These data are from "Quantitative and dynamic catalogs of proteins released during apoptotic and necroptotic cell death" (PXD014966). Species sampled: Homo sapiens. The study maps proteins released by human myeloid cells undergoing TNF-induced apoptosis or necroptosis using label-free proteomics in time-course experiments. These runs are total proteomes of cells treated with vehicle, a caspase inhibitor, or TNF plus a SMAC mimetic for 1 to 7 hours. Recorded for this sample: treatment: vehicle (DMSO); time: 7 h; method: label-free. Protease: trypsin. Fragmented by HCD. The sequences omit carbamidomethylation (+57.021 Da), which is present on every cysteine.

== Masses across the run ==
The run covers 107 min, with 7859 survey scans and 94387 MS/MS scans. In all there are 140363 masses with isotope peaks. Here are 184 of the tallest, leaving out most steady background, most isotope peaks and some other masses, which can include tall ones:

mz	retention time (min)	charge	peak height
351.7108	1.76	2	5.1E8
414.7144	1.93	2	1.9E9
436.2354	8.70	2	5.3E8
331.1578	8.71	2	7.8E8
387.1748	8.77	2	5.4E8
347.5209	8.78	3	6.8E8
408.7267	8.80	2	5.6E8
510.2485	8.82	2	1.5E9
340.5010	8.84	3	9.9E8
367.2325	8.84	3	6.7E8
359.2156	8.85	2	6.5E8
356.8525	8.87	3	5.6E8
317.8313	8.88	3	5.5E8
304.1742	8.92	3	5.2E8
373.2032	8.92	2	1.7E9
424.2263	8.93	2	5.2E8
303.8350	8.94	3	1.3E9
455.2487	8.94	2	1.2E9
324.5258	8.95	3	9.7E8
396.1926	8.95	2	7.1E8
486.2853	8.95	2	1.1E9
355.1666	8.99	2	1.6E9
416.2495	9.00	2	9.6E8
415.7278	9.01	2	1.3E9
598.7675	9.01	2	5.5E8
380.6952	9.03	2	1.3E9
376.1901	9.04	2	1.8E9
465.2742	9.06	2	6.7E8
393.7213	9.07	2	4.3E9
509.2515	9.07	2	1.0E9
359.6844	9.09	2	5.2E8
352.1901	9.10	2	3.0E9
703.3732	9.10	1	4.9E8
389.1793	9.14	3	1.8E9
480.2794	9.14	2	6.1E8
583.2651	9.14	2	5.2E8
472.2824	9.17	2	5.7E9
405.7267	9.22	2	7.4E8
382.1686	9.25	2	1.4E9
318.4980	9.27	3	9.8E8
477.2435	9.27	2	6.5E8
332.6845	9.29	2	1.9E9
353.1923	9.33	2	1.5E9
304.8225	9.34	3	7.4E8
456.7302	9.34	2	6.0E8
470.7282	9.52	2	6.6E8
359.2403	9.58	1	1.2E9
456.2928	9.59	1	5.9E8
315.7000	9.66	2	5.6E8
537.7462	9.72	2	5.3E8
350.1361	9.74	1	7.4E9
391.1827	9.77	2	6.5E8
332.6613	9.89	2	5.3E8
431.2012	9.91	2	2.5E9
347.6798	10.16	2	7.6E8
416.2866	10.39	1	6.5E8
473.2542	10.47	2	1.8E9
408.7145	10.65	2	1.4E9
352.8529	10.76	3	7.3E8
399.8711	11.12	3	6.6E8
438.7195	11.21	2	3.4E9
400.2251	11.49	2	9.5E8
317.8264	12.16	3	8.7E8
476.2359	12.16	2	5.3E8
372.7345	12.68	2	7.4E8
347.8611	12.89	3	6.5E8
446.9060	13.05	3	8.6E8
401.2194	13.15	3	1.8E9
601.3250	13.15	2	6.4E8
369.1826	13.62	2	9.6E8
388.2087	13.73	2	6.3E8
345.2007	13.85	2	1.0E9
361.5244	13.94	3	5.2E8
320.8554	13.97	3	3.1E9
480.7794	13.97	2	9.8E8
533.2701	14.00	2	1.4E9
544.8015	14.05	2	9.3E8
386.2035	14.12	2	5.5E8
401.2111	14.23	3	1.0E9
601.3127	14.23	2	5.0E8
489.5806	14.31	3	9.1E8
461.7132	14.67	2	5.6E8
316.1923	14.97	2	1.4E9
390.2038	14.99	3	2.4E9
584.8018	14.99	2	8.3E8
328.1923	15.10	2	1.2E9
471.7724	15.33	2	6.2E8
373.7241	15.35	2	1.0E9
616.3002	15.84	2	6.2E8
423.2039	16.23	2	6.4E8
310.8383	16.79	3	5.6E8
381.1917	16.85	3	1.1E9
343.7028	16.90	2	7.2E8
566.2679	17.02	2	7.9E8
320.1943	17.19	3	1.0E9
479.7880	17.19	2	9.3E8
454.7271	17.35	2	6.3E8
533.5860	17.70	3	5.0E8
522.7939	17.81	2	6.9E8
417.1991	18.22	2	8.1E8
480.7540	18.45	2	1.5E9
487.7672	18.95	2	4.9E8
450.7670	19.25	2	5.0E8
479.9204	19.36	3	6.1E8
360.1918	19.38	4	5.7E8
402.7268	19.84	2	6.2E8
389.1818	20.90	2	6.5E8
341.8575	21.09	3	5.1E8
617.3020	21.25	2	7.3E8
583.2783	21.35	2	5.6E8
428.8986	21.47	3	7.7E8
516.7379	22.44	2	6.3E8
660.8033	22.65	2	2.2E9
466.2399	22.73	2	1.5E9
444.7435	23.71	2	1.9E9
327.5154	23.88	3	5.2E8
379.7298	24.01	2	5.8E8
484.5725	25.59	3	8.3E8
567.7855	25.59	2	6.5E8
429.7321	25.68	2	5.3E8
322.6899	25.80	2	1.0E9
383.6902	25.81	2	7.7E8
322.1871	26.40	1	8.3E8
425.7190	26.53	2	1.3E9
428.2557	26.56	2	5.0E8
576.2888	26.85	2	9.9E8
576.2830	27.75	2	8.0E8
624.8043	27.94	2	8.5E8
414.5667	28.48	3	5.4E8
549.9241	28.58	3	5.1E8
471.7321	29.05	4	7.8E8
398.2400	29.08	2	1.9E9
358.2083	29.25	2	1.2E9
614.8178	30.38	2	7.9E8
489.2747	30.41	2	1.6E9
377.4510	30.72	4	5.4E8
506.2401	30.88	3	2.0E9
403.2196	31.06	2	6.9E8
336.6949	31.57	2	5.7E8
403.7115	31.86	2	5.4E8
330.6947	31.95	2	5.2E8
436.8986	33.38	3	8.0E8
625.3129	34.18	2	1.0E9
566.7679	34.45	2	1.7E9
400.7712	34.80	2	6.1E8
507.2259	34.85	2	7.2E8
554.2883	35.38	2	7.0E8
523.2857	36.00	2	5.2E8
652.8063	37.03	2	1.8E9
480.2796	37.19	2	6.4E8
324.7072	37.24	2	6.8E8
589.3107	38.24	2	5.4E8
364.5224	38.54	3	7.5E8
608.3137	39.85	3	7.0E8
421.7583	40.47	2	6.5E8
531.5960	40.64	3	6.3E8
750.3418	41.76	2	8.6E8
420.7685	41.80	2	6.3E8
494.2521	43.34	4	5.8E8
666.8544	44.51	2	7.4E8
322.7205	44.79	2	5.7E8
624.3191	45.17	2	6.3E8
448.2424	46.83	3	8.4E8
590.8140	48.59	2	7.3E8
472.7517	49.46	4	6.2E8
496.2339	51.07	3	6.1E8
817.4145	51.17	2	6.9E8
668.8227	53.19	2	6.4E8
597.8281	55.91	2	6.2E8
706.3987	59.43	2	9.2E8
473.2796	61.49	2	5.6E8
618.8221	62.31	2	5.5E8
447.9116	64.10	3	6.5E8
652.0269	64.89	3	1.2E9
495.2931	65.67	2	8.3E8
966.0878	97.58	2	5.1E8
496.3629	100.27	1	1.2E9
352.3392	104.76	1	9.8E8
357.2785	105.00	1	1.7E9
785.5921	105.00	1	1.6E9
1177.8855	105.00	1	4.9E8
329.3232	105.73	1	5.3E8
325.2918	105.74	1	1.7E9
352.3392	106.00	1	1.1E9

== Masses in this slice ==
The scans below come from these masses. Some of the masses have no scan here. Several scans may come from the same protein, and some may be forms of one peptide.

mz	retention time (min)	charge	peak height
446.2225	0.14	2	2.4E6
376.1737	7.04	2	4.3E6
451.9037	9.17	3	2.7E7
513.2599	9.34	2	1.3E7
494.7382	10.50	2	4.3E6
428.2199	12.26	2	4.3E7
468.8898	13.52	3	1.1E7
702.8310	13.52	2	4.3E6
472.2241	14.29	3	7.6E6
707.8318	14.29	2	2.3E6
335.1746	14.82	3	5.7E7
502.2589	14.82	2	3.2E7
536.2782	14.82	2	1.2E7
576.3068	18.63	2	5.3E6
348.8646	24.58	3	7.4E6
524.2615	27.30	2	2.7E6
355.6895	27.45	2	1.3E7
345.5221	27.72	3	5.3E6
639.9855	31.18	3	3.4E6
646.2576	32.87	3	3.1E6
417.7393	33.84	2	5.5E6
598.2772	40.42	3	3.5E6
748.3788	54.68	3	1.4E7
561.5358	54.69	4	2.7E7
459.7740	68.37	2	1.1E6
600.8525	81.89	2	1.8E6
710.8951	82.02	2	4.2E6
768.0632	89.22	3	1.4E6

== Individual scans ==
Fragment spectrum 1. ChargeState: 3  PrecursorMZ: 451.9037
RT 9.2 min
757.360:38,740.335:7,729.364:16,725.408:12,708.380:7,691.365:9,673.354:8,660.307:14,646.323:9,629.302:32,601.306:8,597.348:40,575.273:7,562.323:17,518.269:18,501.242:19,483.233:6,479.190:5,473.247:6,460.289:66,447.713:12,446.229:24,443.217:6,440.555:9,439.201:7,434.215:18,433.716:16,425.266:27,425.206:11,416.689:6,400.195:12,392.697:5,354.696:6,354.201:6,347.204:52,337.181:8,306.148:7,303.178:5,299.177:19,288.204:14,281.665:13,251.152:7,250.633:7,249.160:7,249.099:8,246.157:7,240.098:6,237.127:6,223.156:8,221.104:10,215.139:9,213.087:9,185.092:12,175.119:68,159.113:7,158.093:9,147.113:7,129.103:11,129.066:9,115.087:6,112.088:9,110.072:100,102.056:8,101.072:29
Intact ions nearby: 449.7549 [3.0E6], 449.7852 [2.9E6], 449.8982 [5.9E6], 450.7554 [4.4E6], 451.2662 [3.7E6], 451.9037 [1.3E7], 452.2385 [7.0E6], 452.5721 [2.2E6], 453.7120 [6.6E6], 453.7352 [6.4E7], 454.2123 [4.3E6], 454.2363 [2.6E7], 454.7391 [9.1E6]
What each peak is: 175.119 = y1; 246.157 = y2; 347.204 = y3; 460.289 = y4; 597.348 = y5; 299.177 = y5 2+; 725.408 = y6; 400.195 = b3; 501.242 = b4; 629.302 = b5; 757.360 = b6; 447.713 = b7 2+; 158.093 = y1-NH3; 708.380 = y6-NH3; 354.201 = y6-H2O 2+; 354.696 = y6-NH3 2+; 483.233 = b4-H2O; 306.148 = b5-H2O 2+; 740.335 = b6-NH3; 439.201 = b7-NH3 2+; 473.247 = a4; 601.306 = a5; 729.364 = a6; 446.229 = prec-NH3 3+; 215.139 = internal IT; 223.156 = internal HI-CO; 251.152 = internal HI; 101.072 = imm(Q); 102.056 = imm(E); 110.072 = imm(H); 112.088 = imm(R-NH3)
Sequences that fit:
1. RENTQQHITAR, 99%

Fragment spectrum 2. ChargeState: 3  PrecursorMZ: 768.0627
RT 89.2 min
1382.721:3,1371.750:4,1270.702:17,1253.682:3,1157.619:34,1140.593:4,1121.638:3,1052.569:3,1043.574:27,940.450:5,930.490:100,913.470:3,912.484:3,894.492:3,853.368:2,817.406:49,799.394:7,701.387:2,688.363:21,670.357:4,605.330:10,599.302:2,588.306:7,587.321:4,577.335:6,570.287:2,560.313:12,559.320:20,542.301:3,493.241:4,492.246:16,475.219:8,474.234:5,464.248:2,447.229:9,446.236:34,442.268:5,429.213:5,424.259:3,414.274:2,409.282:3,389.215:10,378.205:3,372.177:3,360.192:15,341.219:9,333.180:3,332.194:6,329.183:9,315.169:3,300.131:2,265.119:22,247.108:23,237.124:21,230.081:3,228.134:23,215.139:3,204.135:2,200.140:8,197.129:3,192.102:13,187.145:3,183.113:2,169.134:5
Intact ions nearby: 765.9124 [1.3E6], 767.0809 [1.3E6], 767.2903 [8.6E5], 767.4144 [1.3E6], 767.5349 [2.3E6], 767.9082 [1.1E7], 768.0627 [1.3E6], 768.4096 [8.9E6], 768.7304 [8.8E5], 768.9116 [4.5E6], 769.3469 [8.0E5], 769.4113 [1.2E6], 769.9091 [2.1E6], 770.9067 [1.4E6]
What each peak is: 930.490 = y7; 372.177 = b3; 799.394 = b7; 912.484 = b8; 542.301 = y4-NH3; 913.470 = y7-NH3; 940.450 = b16-NH3 2+; 215.139 = a2
Sequences that fit:
1. IEELEGQLDQLTQENRDLR as its M+3 isotope, 25%

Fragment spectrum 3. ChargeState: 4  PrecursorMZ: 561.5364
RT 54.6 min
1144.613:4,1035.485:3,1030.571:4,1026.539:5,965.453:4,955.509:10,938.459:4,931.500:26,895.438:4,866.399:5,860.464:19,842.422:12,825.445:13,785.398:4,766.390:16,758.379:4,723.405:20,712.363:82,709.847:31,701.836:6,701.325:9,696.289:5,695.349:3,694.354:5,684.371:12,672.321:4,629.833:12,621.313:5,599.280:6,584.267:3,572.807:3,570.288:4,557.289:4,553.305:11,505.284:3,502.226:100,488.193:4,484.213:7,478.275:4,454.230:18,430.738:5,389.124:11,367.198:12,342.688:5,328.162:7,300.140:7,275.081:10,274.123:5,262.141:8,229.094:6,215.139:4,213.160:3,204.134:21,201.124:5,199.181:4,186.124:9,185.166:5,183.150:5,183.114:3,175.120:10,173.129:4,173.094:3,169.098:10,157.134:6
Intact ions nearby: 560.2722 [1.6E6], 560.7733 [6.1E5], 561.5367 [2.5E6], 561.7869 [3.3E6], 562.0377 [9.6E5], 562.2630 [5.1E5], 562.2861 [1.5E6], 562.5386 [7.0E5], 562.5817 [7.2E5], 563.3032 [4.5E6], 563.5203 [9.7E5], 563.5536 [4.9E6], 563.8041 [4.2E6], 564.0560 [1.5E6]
What each peak is: 204.134 = y2; 367.198 = y3; 454.230 = y4; 553.305 = y5; 723.405 = y7; 860.464 = y8; 430.738 = y8 2+; 931.500 = y9; 1030.571 = y10; 1144.613 = y11; 572.807 = y11 2+; 629.833 = y12 2+; 709.847 = y13 2+; 766.390 = y14 2+; 186.124 = b2; 502.226 = b6; 599.280 = b7; 300.140 = b7 2+; 712.363 = b8; 825.445 = b9; 621.313 = y12-NH3 2+; 169.098 = b2-NH3; 484.213 = b6-H2O; 694.354 = b8-H2O; 684.371 = a8; 185.166 = internal IV-CO; 213.160 = internal IV; 229.094 = internal NN; 274.123 = internal LC; 275.081 = internal CN; 328.162 = internal NNV; 389.124 = internal CNN; 488.193 = internal CNNV
Sequences that fit:
1. KGDSGGPLLCNNVAHGIVSYGK, 99%

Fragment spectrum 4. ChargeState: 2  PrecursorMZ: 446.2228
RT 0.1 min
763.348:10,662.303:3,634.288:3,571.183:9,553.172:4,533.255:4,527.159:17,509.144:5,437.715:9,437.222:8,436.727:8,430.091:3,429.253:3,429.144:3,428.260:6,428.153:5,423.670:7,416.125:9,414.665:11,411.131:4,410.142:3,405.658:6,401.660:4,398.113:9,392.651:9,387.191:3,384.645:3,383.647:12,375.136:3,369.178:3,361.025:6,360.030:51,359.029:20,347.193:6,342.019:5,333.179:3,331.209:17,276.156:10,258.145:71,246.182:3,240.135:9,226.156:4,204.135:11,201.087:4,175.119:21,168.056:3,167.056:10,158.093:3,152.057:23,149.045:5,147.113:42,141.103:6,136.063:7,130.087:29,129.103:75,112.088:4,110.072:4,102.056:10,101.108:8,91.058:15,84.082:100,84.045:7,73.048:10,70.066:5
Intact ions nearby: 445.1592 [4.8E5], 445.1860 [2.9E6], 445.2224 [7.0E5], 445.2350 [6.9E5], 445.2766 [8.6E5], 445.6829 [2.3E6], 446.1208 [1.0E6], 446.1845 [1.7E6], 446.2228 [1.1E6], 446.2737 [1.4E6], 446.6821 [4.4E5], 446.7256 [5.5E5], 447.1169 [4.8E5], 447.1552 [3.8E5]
What each peak is: 147.113 = y1; 276.156 = y2; 347.193 = y3; 533.255 = y5; 763.348 = y7; 258.145 = b2; 129.103 = y1-H2O; 130.087 = y1-NH3; 240.135 = b2-H2O; 101.108 = a1; 437.222 = prec-H2O 2+; 437.715 = prec-NH3 2+; 84.045 = imm(E-H2O); 84.082 = imm(K-NH3); 102.056 = imm(E)
Sequences that fit:
1. KETDAAEK, 80%
2. KCQQAEK, 15%

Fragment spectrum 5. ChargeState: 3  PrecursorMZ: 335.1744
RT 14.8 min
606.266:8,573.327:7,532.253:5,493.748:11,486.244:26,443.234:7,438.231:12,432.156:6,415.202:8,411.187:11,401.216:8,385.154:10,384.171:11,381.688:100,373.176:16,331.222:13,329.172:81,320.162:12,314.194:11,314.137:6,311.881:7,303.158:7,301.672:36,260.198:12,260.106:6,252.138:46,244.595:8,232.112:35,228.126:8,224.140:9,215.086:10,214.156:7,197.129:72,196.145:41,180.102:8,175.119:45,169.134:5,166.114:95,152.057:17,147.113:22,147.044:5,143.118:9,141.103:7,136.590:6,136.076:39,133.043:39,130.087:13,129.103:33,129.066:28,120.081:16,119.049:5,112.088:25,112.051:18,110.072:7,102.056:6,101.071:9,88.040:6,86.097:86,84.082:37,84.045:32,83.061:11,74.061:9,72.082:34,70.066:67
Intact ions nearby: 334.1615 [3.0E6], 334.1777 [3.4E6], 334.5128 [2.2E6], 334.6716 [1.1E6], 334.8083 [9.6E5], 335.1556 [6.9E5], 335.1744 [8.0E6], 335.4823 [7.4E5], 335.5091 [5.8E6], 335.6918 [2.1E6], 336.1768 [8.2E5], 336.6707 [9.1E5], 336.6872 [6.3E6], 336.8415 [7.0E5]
What each peak is: 175.119 = y1; 331.222 = y2; 166.114 = y2 2+; 252.138 = y4 2+; 301.672 = y5 2+; 381.688 = y6 2+; 438.231 = y7 2+; 415.202 = b7 2+; 314.194 = y2-NH3; 486.244 = y4-NH3; 373.176 = y6-NH3 2+; 224.140 = b2-H2O; 384.171 = b3-H2O; 385.154 = b3-NH3; 101.071 = a1; 214.156 = a2; 329.172 = prec-H2O 3+; 232.112 = internal CV-CO; 260.106 = internal CV; 432.156 = internal CVGD; 72.082 = imm(V); 84.045 = imm(Q-NH3); 86.097 = imm(L/I); 88.040 = imm(D); 112.088 = imm(R-NH3); 133.043 = imm(C(cam))
Sequences that fit:
1. QICVGDRR, 99%

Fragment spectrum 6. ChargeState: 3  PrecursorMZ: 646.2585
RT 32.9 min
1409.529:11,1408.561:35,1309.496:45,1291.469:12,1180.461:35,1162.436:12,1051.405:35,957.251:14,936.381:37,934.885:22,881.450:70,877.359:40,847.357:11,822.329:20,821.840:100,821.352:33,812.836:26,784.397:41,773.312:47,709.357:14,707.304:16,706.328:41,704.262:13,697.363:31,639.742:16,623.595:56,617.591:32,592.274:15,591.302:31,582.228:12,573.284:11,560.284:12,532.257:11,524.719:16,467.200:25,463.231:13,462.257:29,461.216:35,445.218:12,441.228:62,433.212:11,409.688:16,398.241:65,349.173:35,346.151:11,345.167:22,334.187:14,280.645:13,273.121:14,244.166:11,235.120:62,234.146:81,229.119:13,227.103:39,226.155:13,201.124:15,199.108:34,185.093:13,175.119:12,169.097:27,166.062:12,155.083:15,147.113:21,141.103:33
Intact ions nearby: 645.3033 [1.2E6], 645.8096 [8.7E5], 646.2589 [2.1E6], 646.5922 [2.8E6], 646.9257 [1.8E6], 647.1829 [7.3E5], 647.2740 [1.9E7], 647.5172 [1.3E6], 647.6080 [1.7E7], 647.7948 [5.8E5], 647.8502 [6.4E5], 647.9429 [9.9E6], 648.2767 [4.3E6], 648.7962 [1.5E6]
What each peak is: 147.113 = y1; 244.166 = y2; 398.241 = y4; 697.363 = y8; 784.397 = y9; 881.450 = y10; 441.228 = y10 2+; 957.251 = b9; 226.155 = y2-H2O
Sequences that fit:
1. M[+15.9949]EEESGAPGVPSGNGAPGPK with an iron(III) ion in place of three protons (+52.911 Da); the site is not settled, 35%

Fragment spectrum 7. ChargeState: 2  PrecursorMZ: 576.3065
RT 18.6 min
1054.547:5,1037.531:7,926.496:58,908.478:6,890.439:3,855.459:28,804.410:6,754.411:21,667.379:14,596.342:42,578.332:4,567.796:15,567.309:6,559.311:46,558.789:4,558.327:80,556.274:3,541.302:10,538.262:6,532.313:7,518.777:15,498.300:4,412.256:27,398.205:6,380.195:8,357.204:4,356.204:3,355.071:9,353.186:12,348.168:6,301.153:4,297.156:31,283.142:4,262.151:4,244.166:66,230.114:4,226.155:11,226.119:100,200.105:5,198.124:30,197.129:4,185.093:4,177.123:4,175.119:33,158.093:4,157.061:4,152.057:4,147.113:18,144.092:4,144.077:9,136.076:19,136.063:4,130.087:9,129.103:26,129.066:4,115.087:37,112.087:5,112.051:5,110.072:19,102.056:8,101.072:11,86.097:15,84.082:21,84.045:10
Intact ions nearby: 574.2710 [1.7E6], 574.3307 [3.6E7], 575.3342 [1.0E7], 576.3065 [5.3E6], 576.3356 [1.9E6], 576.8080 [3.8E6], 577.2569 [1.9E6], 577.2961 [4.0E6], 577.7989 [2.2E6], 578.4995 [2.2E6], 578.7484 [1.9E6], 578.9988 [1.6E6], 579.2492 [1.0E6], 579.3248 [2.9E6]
What each peak is: 147.113 = y1; 244.166 = y2; 412.256 = y4; 596.342 = y6; 667.379 = y7; 754.411 = y8; 855.459 = y9; 926.496 = y10; 1054.547 = y11; 226.119 = b2; 297.156 = b3; 398.205 = b4; 556.274 = b6; 129.103 = y1-H2O; 130.087 = y1-NH3; 226.155 = y2-H2O; 578.332 = y6-H2O; 908.478 = y10-H2O; 1037.531 = y11-NH3; 518.777 = y11-H2O 2+; 380.195 = b4-H2O; 538.262 = b6-H2O; 890.439 = b10-H2O; 198.124 = a2; 567.796 = prec-NH3 2+; 185.093 = internal PS; 200.105 = internal QA; 283.142 = internal QAT-H2O; 301.153 = internal QAT; 84.045 = imm(Q-NH3); 84.082 = imm(K-NH3); 101.072 = imm(Q)
Sequences that fit:
1. PQATSAPSPAPK, 99%

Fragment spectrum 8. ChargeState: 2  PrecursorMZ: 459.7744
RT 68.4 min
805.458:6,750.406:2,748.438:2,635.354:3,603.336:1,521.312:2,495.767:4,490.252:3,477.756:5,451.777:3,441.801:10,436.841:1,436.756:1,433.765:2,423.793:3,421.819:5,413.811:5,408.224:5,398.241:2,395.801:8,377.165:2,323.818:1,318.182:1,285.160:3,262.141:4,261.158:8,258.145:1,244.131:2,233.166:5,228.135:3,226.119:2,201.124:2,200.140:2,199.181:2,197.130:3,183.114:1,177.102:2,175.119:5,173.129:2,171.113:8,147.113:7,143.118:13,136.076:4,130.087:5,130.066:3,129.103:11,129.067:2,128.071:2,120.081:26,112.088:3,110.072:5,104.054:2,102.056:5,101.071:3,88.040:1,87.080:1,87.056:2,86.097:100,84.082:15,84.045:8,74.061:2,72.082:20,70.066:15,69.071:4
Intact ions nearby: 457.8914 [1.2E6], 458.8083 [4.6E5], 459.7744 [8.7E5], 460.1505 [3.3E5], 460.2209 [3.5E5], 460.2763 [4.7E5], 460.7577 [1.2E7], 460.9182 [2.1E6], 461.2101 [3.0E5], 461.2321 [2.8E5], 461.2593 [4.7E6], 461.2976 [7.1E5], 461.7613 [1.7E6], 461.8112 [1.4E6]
What each peak is: 147.113 = y1; 261.158 = y2; 408.224 = y3; 521.312 = y4; 635.354 = y5; 318.182 = y5 2+; 748.438 = y6; 805.458 = y7; 171.113 = b2; 398.241 = b4; 129.103 = y1-H2O; 130.087 = y1-NH3; 244.131 = y2-NH3; 143.118 = a2; 200.140 = internal LN-CO; 228.135 = internal LN; 84.082 = imm(K-NH3); 86.097 = imm(L/I); 87.056 = imm(N); 120.081 = imm(F)
Sequences that fit:
1. IGLNLFNK, 99%
Likely also present: GLFIIDDK (2+, m/z 460.76): 262.141 = y2; 377.165 = y3; 490.252 = y4; 603.336 = y5; 750.406 = y6

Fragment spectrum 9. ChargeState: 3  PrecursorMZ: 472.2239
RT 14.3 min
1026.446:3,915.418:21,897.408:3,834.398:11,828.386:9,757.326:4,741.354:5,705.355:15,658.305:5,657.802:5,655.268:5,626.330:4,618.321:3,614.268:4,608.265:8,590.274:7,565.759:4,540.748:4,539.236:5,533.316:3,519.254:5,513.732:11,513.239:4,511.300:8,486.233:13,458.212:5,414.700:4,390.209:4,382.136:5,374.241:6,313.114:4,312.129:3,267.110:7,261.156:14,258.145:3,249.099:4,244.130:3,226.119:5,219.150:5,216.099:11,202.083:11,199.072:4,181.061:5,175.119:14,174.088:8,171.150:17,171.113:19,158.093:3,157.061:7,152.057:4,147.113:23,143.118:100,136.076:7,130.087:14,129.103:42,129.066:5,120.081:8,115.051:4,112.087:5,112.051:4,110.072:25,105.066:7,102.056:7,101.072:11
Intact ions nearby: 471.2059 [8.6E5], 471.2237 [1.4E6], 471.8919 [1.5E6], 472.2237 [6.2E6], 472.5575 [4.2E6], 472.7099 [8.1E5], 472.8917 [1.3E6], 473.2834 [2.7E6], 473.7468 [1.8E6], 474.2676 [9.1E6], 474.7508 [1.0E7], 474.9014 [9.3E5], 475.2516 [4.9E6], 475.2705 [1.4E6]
What each peak is: 147.113 = y1; 261.156 = y2; 374.241 = y3; 511.300 = y4; 626.330 = y5; 741.354 = y6; 828.386 = y7; 414.700 = y7 2+; 915.418 = y8; 458.212 = y8 2+; 565.759 = y10 2+; 171.113 = b2; 129.103 = y1-H2O; 130.087 = y1-NH3; 244.130 = y2-NH3; 897.408 = y8-H2O; 1026.446 = y9-NH3; 513.239 = y9-H2O 2+; 513.732 = y9-NH3 2+; 614.268 = y11-NH3 2+; 143.118 = a2; 174.088 = internal NS-CO; 202.083 = internal NS; 216.099 = internal SQ; 101.072 = imm(Q); 110.072 = imm(H)
Sequences that fit:
1. GLNSQSSDDHLNK, 99%

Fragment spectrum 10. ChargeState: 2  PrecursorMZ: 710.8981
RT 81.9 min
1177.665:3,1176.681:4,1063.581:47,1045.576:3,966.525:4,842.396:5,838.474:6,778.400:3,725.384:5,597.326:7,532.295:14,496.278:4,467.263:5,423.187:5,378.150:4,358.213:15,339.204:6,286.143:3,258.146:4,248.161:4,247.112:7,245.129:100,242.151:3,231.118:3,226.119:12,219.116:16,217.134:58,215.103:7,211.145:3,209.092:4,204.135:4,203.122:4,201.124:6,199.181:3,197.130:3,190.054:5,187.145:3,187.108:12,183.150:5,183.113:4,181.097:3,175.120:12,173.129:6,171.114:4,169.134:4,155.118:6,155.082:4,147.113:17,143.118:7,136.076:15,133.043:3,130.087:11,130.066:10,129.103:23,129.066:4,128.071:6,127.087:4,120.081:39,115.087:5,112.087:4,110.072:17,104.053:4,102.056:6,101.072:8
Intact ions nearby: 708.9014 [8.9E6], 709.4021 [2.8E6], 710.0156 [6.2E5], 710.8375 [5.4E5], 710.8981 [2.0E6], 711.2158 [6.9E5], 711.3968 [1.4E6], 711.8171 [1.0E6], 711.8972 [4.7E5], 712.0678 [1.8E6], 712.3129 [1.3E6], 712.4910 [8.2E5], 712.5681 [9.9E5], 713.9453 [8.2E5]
What each peak is: 147.113 = y1; 248.161 = y2; 496.278 = y4; 597.326 = y5; 725.384 = y6; 838.474 = y7; 966.525 = y8; 1063.581 = y9; 532.295 = y9 2+; 245.129 = b2; 358.213 = b3; 129.103 = y1-H2O; 130.087 = y1-NH3; 1045.576 = y9-H2O; 217.134 = a2; 183.150 = internal LP-CO; 211.145 = internal LP; 226.119 = internal PQ; 242.151 = internal QL; 339.204 = internal LPQ; 467.263 = internal PQLQ; 101.072 = imm(Q); 120.081 = imm(F)
Sequences that fit:
1. PFLPQLQTTFTK, 99%

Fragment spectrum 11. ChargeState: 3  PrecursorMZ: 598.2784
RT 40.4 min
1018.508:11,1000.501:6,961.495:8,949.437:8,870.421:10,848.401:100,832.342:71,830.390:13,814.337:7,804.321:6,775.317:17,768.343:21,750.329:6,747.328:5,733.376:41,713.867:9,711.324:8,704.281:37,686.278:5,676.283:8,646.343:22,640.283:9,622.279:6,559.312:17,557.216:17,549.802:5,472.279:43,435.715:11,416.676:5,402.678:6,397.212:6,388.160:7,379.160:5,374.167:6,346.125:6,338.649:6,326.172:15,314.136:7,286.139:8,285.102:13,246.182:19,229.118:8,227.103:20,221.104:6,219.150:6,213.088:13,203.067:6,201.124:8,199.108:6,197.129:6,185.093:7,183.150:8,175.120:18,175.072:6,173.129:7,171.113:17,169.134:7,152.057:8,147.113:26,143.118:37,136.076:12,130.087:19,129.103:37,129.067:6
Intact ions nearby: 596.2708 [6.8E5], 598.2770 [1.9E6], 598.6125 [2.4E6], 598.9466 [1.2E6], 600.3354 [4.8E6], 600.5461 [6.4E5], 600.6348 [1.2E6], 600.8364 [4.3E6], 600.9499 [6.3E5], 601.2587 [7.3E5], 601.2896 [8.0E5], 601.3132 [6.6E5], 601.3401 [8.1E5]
What each peak is: no assignments
Sequences that fit: no reliable match

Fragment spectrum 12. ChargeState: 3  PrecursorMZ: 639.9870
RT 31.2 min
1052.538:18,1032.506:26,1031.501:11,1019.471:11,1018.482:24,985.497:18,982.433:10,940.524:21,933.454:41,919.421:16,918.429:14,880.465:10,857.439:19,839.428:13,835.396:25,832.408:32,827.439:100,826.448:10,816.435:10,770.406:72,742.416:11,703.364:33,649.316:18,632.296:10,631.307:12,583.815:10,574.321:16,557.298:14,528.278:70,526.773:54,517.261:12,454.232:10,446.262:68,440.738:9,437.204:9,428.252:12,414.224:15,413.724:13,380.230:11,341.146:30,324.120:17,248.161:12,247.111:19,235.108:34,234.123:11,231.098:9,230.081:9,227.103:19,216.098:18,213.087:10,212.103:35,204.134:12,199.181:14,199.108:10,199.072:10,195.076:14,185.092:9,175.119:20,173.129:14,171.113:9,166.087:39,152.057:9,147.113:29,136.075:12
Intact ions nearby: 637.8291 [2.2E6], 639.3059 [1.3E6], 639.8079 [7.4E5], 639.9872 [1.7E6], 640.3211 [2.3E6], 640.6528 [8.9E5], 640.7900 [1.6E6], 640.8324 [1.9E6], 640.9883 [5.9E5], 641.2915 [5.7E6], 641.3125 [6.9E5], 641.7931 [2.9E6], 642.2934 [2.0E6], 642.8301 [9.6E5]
What each peak is: 147.113 = y1; 248.161 = y2; 446.262 = y4; 574.321 = y5; 703.364 = y6; 832.408 = y7; 933.454 = y8; 528.278 = b4; 770.406 = b6; 857.439 = b7; 985.497 = b8; 428.252 = y4-H2O; 557.298 = y5-NH3; 839.428 = b7-H2O; 742.416 = a6
Sequences that fit:
1. RELEIESQTEEQPTTK, 99%
Likely also present: NPELPNAAQAQK (2+, m/z 640.83): 212.103 = b2; 341.146 = b3; 454.232 = b4; 827.439 = y8; 940.524 = y9

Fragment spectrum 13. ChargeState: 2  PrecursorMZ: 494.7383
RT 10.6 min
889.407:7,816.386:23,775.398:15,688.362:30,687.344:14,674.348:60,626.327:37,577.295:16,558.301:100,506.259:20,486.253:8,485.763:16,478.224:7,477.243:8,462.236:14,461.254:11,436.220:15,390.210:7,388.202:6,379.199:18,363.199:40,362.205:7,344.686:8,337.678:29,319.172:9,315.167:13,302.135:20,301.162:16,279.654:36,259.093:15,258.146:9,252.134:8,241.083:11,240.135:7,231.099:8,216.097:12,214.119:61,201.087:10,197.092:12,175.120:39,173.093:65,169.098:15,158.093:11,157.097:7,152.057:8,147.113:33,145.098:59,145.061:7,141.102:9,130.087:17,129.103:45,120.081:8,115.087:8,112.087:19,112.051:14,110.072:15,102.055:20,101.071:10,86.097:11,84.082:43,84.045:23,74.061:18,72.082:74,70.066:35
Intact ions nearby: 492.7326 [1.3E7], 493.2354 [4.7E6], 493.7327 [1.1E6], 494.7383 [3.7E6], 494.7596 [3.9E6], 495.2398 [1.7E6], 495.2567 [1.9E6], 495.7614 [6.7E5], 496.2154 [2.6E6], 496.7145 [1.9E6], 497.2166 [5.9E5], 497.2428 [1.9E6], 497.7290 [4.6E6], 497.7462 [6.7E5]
What each peak is: 175.120 = y1; 319.172 = y3; 390.210 = y4; 558.301 = y6; 279.654 = y6 2+; 687.344 = y7; 816.386 = y8; 173.093 = b2; 302.135 = b3; 158.093 = y1-NH3; 301.162 = y3-H2O; 74.061 = a1; 145.098 = a2; 216.097 = internal ASG; 240.135 = internal PAA; 70.066 = imm(P); 84.045 = imm(E-H2O); 102.055 = imm(E); 112.087 = imm(R-NH3)
Sequences that fit:
1. TAEEPAASGR, 99%

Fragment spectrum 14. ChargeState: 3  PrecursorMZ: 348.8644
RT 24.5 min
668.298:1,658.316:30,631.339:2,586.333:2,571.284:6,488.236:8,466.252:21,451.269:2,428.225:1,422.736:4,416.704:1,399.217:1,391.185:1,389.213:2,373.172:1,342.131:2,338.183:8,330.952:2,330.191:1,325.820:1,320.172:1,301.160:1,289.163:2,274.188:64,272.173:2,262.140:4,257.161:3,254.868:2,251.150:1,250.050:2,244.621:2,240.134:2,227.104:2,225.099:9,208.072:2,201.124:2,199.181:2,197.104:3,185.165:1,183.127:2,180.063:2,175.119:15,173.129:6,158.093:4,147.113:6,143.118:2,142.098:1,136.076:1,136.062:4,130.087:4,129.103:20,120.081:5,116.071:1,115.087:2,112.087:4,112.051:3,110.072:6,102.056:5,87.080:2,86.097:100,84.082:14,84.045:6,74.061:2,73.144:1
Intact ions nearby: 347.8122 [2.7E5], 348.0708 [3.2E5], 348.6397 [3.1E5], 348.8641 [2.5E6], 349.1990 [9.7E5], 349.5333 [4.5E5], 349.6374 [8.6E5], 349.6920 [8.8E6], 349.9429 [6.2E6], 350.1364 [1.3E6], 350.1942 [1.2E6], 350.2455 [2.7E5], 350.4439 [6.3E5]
What each peak is: 175.119 = y1; 274.188 = y2; 389.213 = y3; 631.339 = y5; 422.736 = y7 2+; 466.252 = y8 2+; 201.124 = b2; 158.093 = y1-NH3; 257.161 = y2-NH3; 240.134 = b3-H2O; 173.129 = a2; 301.160 = internal SGR; 84.045 = imm(E-H2O); 86.097 = imm(L/I); 102.056 = imm(E); 112.087 = imm(R-NH3)
Sequences that fit:
1. LSGREIDVR, 98%
Likely also present: LSHLLSEKPEDK (4+, m/z 349.69): 147.113 = y1; 262.140 = y2; 338.183 = b3; 391.185 = y3; 451.269 = b4; 488.236 = y4

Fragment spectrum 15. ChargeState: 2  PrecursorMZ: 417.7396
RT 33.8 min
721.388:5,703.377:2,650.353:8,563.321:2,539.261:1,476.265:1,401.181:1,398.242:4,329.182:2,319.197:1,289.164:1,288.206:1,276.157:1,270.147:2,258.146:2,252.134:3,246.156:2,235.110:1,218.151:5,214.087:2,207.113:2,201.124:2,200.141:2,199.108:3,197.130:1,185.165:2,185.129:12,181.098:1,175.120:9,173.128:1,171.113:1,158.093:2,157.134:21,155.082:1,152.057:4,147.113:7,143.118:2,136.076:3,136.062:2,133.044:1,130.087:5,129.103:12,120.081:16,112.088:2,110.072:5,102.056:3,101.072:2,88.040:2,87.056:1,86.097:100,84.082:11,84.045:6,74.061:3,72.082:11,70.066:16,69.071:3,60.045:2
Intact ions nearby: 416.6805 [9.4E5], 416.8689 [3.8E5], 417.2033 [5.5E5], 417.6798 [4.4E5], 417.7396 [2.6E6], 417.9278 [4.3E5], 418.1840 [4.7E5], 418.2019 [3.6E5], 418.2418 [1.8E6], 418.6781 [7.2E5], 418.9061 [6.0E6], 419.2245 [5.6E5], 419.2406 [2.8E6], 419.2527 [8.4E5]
What each peak is: 147.113 = y1; 218.151 = y2; 319.197 = y3; 563.321 = y5; 650.353 = y6; 721.388 = y7; 185.129 = b2; 129.103 = y1-H2O; 130.087 = y1-NH3; 200.141 = y2-H2O; 201.124 = y2-NH3; 398.242 = y4-H2O; 703.377 = y7-H2O; 157.134 = a2; 171.113 = internal PT-CO; 181.098 = internal PT-H2O; 199.108 = internal PT; 207.113 = internal SF-CO; 235.110 = internal SF; 252.134 = internal PTA-H2O; 270.147 = internal PTA; 60.045 = imm(S); 70.066 = imm(P); 74.061 = imm(T); 84.082 = imm(K-NH3); 86.097 = imm(L/I); 120.081 = imm(F)
Sequences that fit:
1. IASFPTAK, 99%

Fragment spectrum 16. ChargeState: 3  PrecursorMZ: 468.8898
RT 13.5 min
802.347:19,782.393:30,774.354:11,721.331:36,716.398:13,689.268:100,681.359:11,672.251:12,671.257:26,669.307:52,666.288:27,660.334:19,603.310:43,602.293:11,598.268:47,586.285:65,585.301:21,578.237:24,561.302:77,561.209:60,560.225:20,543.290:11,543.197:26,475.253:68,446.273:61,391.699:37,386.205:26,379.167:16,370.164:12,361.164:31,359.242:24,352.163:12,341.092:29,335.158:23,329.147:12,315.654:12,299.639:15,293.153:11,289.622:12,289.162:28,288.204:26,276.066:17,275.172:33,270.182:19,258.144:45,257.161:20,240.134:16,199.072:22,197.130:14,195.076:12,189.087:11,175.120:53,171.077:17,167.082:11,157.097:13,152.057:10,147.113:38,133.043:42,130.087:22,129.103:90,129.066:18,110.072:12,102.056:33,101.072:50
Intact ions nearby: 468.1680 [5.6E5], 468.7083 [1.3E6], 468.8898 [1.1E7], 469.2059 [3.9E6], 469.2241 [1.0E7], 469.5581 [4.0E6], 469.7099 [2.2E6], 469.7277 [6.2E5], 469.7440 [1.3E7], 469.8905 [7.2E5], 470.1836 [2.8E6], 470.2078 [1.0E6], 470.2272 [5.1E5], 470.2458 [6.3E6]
What each peak is: 147.113 = y1; 275.172 = y2; 475.253 = y4; 603.310 = y5; 716.398 = y6; 561.209 = b4; 689.268 = b5; 802.347 = b6; 129.103 = y1-H2O; 130.087 = y1-NH3; 257.161 = y2-H2O; 258.144 = y2-NH3; 386.205 = y3-H2O; 585.301 = y5-H2O; 586.285 = y5-NH3; 293.153 = y5-H2O 2+; 543.197 = b4-H2O; 671.257 = b5-H2O; 102.056 = a1; 774.354 = a6; 329.147 = internal QAE; 560.225 = internal RCDQ; 101.072 = imm(Q); 133.043 = imm(C(cam))
Sequences that fit:
1. ERCDQLQAEQK, 99%
Likely also present: ESCDSALR (2+, m/z 469.21): 175.120 = y1; 288.204 = y2; 359.242 = y3; 446.273 = y4; 561.302 = y5; 721.331 = y6

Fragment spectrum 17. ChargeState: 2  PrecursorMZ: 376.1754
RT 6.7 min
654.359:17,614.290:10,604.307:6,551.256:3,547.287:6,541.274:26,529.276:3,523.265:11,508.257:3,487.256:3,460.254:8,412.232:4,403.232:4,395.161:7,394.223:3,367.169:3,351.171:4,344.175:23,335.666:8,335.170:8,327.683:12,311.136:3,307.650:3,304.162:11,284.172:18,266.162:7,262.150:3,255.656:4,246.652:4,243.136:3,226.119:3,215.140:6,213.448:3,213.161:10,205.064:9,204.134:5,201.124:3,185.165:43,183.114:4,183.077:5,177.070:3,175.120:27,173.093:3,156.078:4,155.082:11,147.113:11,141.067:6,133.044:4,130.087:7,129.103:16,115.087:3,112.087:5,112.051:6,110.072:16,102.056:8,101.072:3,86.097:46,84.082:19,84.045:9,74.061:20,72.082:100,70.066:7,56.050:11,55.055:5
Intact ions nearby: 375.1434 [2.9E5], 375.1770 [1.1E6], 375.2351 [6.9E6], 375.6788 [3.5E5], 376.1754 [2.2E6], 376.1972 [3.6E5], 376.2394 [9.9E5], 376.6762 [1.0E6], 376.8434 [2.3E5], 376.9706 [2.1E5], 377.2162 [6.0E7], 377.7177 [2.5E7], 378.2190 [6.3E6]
What each peak is: 175.120 = y1; 304.162 = y2; 403.232 = y3; 460.254 = y4; 547.287 = y5; 604.307 = y6; 205.064 = b2; 529.276 = y5-H2O; 141.067 = b2-CH4SO; 177.070 = a2; 344.175 = prec-CH4SO 2+; 367.169 = prec-H2O 2+; 72.082 = imm(V); 84.045 = imm(E-H2O); 102.056 = imm(E); 112.087 = imm(R-NH3)
Sequences that fit:
1. M[+15.9949]GSGVER, 99%

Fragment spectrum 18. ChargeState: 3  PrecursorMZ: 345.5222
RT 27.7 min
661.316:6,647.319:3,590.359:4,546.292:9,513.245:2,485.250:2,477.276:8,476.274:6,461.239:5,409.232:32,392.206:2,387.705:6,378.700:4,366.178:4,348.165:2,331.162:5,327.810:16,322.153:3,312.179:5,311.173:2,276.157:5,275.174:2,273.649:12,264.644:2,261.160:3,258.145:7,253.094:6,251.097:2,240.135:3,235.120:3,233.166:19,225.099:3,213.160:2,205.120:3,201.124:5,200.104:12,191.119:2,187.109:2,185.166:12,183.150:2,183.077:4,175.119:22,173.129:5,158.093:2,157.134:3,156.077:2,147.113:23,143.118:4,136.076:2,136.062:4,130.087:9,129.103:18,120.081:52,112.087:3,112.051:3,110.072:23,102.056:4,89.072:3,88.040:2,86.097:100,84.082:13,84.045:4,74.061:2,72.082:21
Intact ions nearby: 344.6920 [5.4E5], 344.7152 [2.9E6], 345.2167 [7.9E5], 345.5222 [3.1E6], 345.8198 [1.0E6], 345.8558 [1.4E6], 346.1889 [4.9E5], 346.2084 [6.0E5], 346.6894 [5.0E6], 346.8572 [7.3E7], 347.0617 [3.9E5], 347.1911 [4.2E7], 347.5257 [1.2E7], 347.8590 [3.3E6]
What each peak is: 175.119 = y1; 312.179 = y2; 409.232 = y3; 205.120 = y3 2+; 546.292 = y4; 273.649 = y4 2+; 661.316 = y5; 331.162 = y5 2+; 387.705 = y6 2+; 461.239 = y7 2+; 261.160 = b2; 158.093 = y1-NH3; 392.206 = y3-NH3; 378.700 = y6-H2O 2+; 233.166 = a2; 225.099 = internal DH-CO; 235.120 = internal HP; 253.094 = internal DH; 366.178 = internal LDH; 513.245 = internal FLDH; 86.097 = imm(L/I); 88.040 = imm(D); 110.072 = imm(H); 112.087 = imm(R-NH3); 120.081 = imm(F)
Sequences that fit:
1. LFLDHPHR, 99%

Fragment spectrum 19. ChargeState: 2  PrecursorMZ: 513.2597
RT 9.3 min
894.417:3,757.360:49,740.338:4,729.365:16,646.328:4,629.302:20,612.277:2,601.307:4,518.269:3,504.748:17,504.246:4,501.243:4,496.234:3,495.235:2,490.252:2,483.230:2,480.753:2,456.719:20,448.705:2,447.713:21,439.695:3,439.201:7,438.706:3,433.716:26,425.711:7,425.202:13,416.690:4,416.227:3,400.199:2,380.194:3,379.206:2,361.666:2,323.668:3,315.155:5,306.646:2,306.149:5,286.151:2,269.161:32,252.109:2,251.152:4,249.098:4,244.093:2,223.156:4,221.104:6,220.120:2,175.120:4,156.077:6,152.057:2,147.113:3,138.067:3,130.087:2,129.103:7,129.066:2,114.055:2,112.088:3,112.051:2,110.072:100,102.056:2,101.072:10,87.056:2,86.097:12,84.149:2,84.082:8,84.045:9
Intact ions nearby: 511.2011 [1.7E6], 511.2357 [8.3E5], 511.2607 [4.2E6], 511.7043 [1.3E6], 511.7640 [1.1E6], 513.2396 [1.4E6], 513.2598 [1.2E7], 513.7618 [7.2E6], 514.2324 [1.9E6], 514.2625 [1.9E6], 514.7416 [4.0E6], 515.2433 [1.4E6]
Against scan 1, this peptide measures about 328.18 Da lighter. Recurring here: scan 1's b3, b4, b5, b6 and b7 2+. Moved by the same mass: scan 1's y5 to 269.161 (y2 here).
What each peak is: 269.161 = y2; 286.151 = b2; 400.199 = b3; 501.243 = b4; 629.302 = b5; 315.155 = b5 2+; 757.360 = b6; 894.417 = b7; 447.713 = b7 2+; 251.152 = y2-H2O; 380.194 = y3-NH3; 483.230 = b4-H2O; 612.277 = b5-NH3; 306.149 = b5-H2O 2+; 740.338 = b6-NH3; 438.706 = b7-H2O 2+; 439.201 = b7-NH3 2+; 601.307 = a5; 729.365 = a6; 504.748 = prec-NH3 2+; 244.093 = internal EN; 495.235 = internal TQQH; 84.045 = imm(E-H2O); 86.097 = imm(L/I); 87.056 = imm(N); 101.072 = imm(Q); 102.056 = imm(E); 110.072 = imm(H); 112.088 = imm(R-NH3)
Sequences that fit:
1. RENTQQHI, 98%

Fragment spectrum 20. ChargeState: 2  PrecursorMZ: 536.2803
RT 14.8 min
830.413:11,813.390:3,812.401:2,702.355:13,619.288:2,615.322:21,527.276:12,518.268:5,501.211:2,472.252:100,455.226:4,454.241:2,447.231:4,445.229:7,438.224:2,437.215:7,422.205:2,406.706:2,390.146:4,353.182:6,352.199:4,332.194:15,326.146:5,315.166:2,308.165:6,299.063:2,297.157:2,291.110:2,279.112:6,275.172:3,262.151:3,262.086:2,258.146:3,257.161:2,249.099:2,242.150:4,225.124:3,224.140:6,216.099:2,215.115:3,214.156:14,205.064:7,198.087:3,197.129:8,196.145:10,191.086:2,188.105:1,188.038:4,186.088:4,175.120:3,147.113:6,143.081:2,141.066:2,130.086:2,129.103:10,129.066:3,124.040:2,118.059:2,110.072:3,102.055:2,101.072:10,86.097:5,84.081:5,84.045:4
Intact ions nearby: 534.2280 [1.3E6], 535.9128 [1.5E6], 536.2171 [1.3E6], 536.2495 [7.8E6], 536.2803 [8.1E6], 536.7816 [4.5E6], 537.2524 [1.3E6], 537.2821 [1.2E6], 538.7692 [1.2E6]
What each peak is: 175.120 = y1; 262.151 = y2; 447.231 = y4; 518.268 = y5; 615.322 = y6; 308.165 = y6 2+; 702.355 = y7; 830.413 = y8; 472.252 = y9 2+; 242.150 = b2; 812.401 = y8-H2O; 813.390 = y8-NH3; 406.706 = y8-H2O 2+; 224.140 = b2-H2O; 225.124 = b2-NH3; 352.199 = b3-H2O; 353.182 = b3-NH3; 101.072 = a1; 214.156 = a2; 527.276 = prec-H2O 2+; 129.066 = internal AG; 186.088 = internal GQ; 188.105 = internal QS-CO; 198.087 = internal QS-H2O; 216.099 = internal QS; 84.045 = imm(Q-NH3); 86.097 = imm(L/I)
Sequences that fit:
1. QIQSPAGQSR, 99%

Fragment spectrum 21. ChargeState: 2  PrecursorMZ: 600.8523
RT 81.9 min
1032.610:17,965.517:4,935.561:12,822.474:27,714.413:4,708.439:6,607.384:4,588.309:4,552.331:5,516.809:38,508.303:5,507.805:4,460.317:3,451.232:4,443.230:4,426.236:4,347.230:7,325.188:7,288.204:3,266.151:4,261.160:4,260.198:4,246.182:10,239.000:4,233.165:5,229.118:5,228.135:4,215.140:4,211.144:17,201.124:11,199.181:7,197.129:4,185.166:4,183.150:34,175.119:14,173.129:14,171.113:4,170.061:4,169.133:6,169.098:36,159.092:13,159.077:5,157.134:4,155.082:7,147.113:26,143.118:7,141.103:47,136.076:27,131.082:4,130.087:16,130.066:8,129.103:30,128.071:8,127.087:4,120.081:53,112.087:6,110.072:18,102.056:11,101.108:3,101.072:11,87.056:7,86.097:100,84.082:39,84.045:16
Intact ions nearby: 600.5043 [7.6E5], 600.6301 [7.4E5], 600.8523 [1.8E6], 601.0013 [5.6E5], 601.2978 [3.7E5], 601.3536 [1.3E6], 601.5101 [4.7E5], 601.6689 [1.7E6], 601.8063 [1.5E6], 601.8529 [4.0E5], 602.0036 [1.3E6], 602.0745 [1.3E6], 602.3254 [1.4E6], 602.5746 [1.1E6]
What each peak is: 147.113 = y1; 260.198 = y2; 347.230 = y3; 460.317 = y4; 607.384 = y5; 822.474 = y7; 935.561 = y8; 1032.610 = y9; 516.809 = y9 2+; 552.331 = y10 2+; 169.098 = b2; 266.151 = b3; 129.103 = y1-H2O; 130.087 = y1-NH3; 507.805 = y9-H2O 2+; 141.103 = a2; 173.129 = internal LS-CO; 183.150 = internal PL-CO; 201.124 = internal LS; 211.144 = internal PL; 228.135 = internal LN; 233.165 = internal FL-CO; 261.160 = internal FL; 325.188 = internal PLN; 426.236 = internal PLNT; 84.082 = imm(K-NH3); 86.097 = imm(L/I); 87.056 = imm(N); 101.108 = imm(K); 120.081 = imm(F)
Sequences that fit:
1. PAPLNTFLSIK, 99%

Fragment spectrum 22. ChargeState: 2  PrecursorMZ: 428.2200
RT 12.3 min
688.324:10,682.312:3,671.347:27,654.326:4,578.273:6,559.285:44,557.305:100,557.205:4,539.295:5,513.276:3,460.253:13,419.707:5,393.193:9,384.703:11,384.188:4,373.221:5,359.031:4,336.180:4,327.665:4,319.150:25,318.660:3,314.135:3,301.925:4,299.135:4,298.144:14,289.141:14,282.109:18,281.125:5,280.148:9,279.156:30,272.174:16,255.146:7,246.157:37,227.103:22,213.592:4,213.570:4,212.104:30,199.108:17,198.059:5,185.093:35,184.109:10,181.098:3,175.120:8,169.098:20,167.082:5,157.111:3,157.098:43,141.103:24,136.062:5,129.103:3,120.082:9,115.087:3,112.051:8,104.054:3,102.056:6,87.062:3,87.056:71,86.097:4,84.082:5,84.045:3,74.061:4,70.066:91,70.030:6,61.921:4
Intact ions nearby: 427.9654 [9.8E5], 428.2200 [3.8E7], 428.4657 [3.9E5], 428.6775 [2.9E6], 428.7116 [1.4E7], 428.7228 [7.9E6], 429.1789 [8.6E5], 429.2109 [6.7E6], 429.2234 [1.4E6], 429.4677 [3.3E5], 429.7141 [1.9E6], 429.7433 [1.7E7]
What each peak is: 175.120 = y1; 272.174 = y2; 373.221 = y3; 460.253 = y4; 557.305 = y5; 279.156 = y5 2+; 671.347 = y6; 336.180 = y6 2+; 384.703 = y7 2+; 185.093 = b2; 299.135 = b3; 255.146 = y2-NH3; 539.295 = y5-H2O; 654.326 = y6-NH3; 327.665 = y6-NH3 2+; 167.082 = b2-H2O; 281.125 = b3-H2O; 282.109 = b3-NH3; 157.098 = a2; 419.707 = prec-NH3 2+; 181.098 = internal TP-H2O; 184.109 = internal PN-CO; 199.108 = internal TP; 212.104 = internal PN; 70.066 = imm(P); 74.061 = imm(T); 87.056 = imm(N)
Sequences that fit:
1. SPNPSTPR, 99%

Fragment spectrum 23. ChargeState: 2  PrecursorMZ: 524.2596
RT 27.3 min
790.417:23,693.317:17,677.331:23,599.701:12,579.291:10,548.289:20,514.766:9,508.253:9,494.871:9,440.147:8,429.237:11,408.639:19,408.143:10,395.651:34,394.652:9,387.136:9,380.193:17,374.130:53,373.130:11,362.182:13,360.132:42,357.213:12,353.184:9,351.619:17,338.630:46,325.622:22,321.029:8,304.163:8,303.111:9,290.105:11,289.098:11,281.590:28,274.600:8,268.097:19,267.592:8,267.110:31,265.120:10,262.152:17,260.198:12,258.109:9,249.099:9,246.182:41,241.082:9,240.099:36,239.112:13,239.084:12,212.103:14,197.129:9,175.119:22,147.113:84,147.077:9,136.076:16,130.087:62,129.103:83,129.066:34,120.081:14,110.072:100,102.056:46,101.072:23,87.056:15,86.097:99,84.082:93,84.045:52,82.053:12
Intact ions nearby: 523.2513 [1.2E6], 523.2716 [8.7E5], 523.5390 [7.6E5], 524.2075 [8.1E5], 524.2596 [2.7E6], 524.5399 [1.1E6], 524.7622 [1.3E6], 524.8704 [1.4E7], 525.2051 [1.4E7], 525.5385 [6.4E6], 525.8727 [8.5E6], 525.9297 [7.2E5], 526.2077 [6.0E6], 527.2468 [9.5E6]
What each peak is: 147.113 = y1; 260.198 = y2; 548.289 = y4; 677.331 = y5; 790.417 = y6; 258.109 = b2; 129.103 = y1-H2O; 130.087 = y1-NH3; 240.099 = b2-H2O; 241.082 = b2-NH3; 353.184 = b3-H2O; 102.056 = a1; 84.045 = imm(E-H2O); 84.082 = imm(K-NH3); 86.097 = imm(L/I); 101.072 = imm(Q)
Sequences that fit:
1. EQLECQLK, 99%

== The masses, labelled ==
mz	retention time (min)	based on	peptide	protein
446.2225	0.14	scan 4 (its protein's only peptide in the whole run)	KETDAAEK (uncertain)	CEP290, if the peptide is right (rests on one peptide)
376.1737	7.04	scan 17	M[+15.9949]GSGVER	HNRNPM
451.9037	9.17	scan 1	RENTQQHITAR	CTSG
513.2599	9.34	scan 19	RENTQQHI	CTSG
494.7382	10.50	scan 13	TAEEPAASGR	INCENP
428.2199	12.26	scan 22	SPNPSTPR	RSL1D1
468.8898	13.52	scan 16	ERCDQLQAEQK	TAX1BP1
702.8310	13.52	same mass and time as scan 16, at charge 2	ERCDQLQAEQK	TAX1BP1
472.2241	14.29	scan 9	GLNSQSSDDHLNK	POM121 (or a close relative)
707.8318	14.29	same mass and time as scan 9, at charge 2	GLNSQSSDDHLNK	POM121 (or a close relative)
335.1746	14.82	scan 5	QICVGDRR	CTSG
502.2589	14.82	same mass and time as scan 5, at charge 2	QICVGDRR	CTSG
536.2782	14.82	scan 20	QIQSPAGQSR	CTSG
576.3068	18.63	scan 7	PQATSAPSPAPK	POM121 (or a close relative)
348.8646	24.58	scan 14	LSGREIDVR	HNRNPM (or a close relative)
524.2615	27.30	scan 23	EQLECQLK	TAX1BP1
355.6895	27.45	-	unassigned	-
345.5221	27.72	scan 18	LFLDHPHR	GCN1
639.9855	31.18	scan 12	RELEIESQTEEQPTTK	UTP6
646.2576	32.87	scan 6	M[+15.9949]EEESGAPGVPSGNGAPGPK and an iron(III) ion in place of three protons (+52.911 Da), position not fixed by the fragments (only a guess)	HNRNPM, if the peptide is right
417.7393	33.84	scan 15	IASFPTAK	GRSF1
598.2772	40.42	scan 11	unassigned	-
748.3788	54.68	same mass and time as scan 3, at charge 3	KGDSGGPLLCNNVAHGIVSYGK	CTSG
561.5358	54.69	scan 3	KGDSGGPLLCNNVAHGIVSYGK	CTSG
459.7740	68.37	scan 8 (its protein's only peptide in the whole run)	IGLNLFNK	IQSEC2 (or a close relative) (rests on one peptide)
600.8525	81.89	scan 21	PAPLNTFLSIK	ZNF318
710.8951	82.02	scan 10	PFLPQLQTTFTK	GCN1
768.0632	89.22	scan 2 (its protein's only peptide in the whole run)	IEELEGQLDQLTQENRDLR as its M+3 isotope (only a guess)	IQSEC2, if the peptide is right (rests on one peptide)

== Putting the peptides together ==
- Scans 1, 3, 5, 19 and 20: 5 peptides of Cathepsin G (CTSG, P08311). These scans cover residues 39-48, 82-92, 184-191 and 198-219 of its 255 residues.
- Scans 7 and 9: 2 peptides of Nuclear envelope pore membrane protein POM 121 (POM121, Q96HA1). These scans cover residues 375-387 and 690-701 of its 1249 residues. Each could also come from a close relative.
- Scans 10 and 18: 2 peptides of Stalled ribosome sensor GCN1 (GCN1, Q92616). These scans cover residues 549-556 and 2343-2354 of its 2671 residues.
- Scans 14 and 17: 2 peptides of Heterogeneous nuclear ribonucleoprotein M (HNRNPM, P52272). These scans cover residues 511-517 and 717-725 of its 730 residues. 1 of the peptides could also come from a close relative. Scan 6 may belong here too.
- Scans 16 and 23: 2 peptides of Tax1-binding protein 1 (TAX1BP1, Q86VP1). These scans cover residues 194-204 and 267-274 of its 789 residues.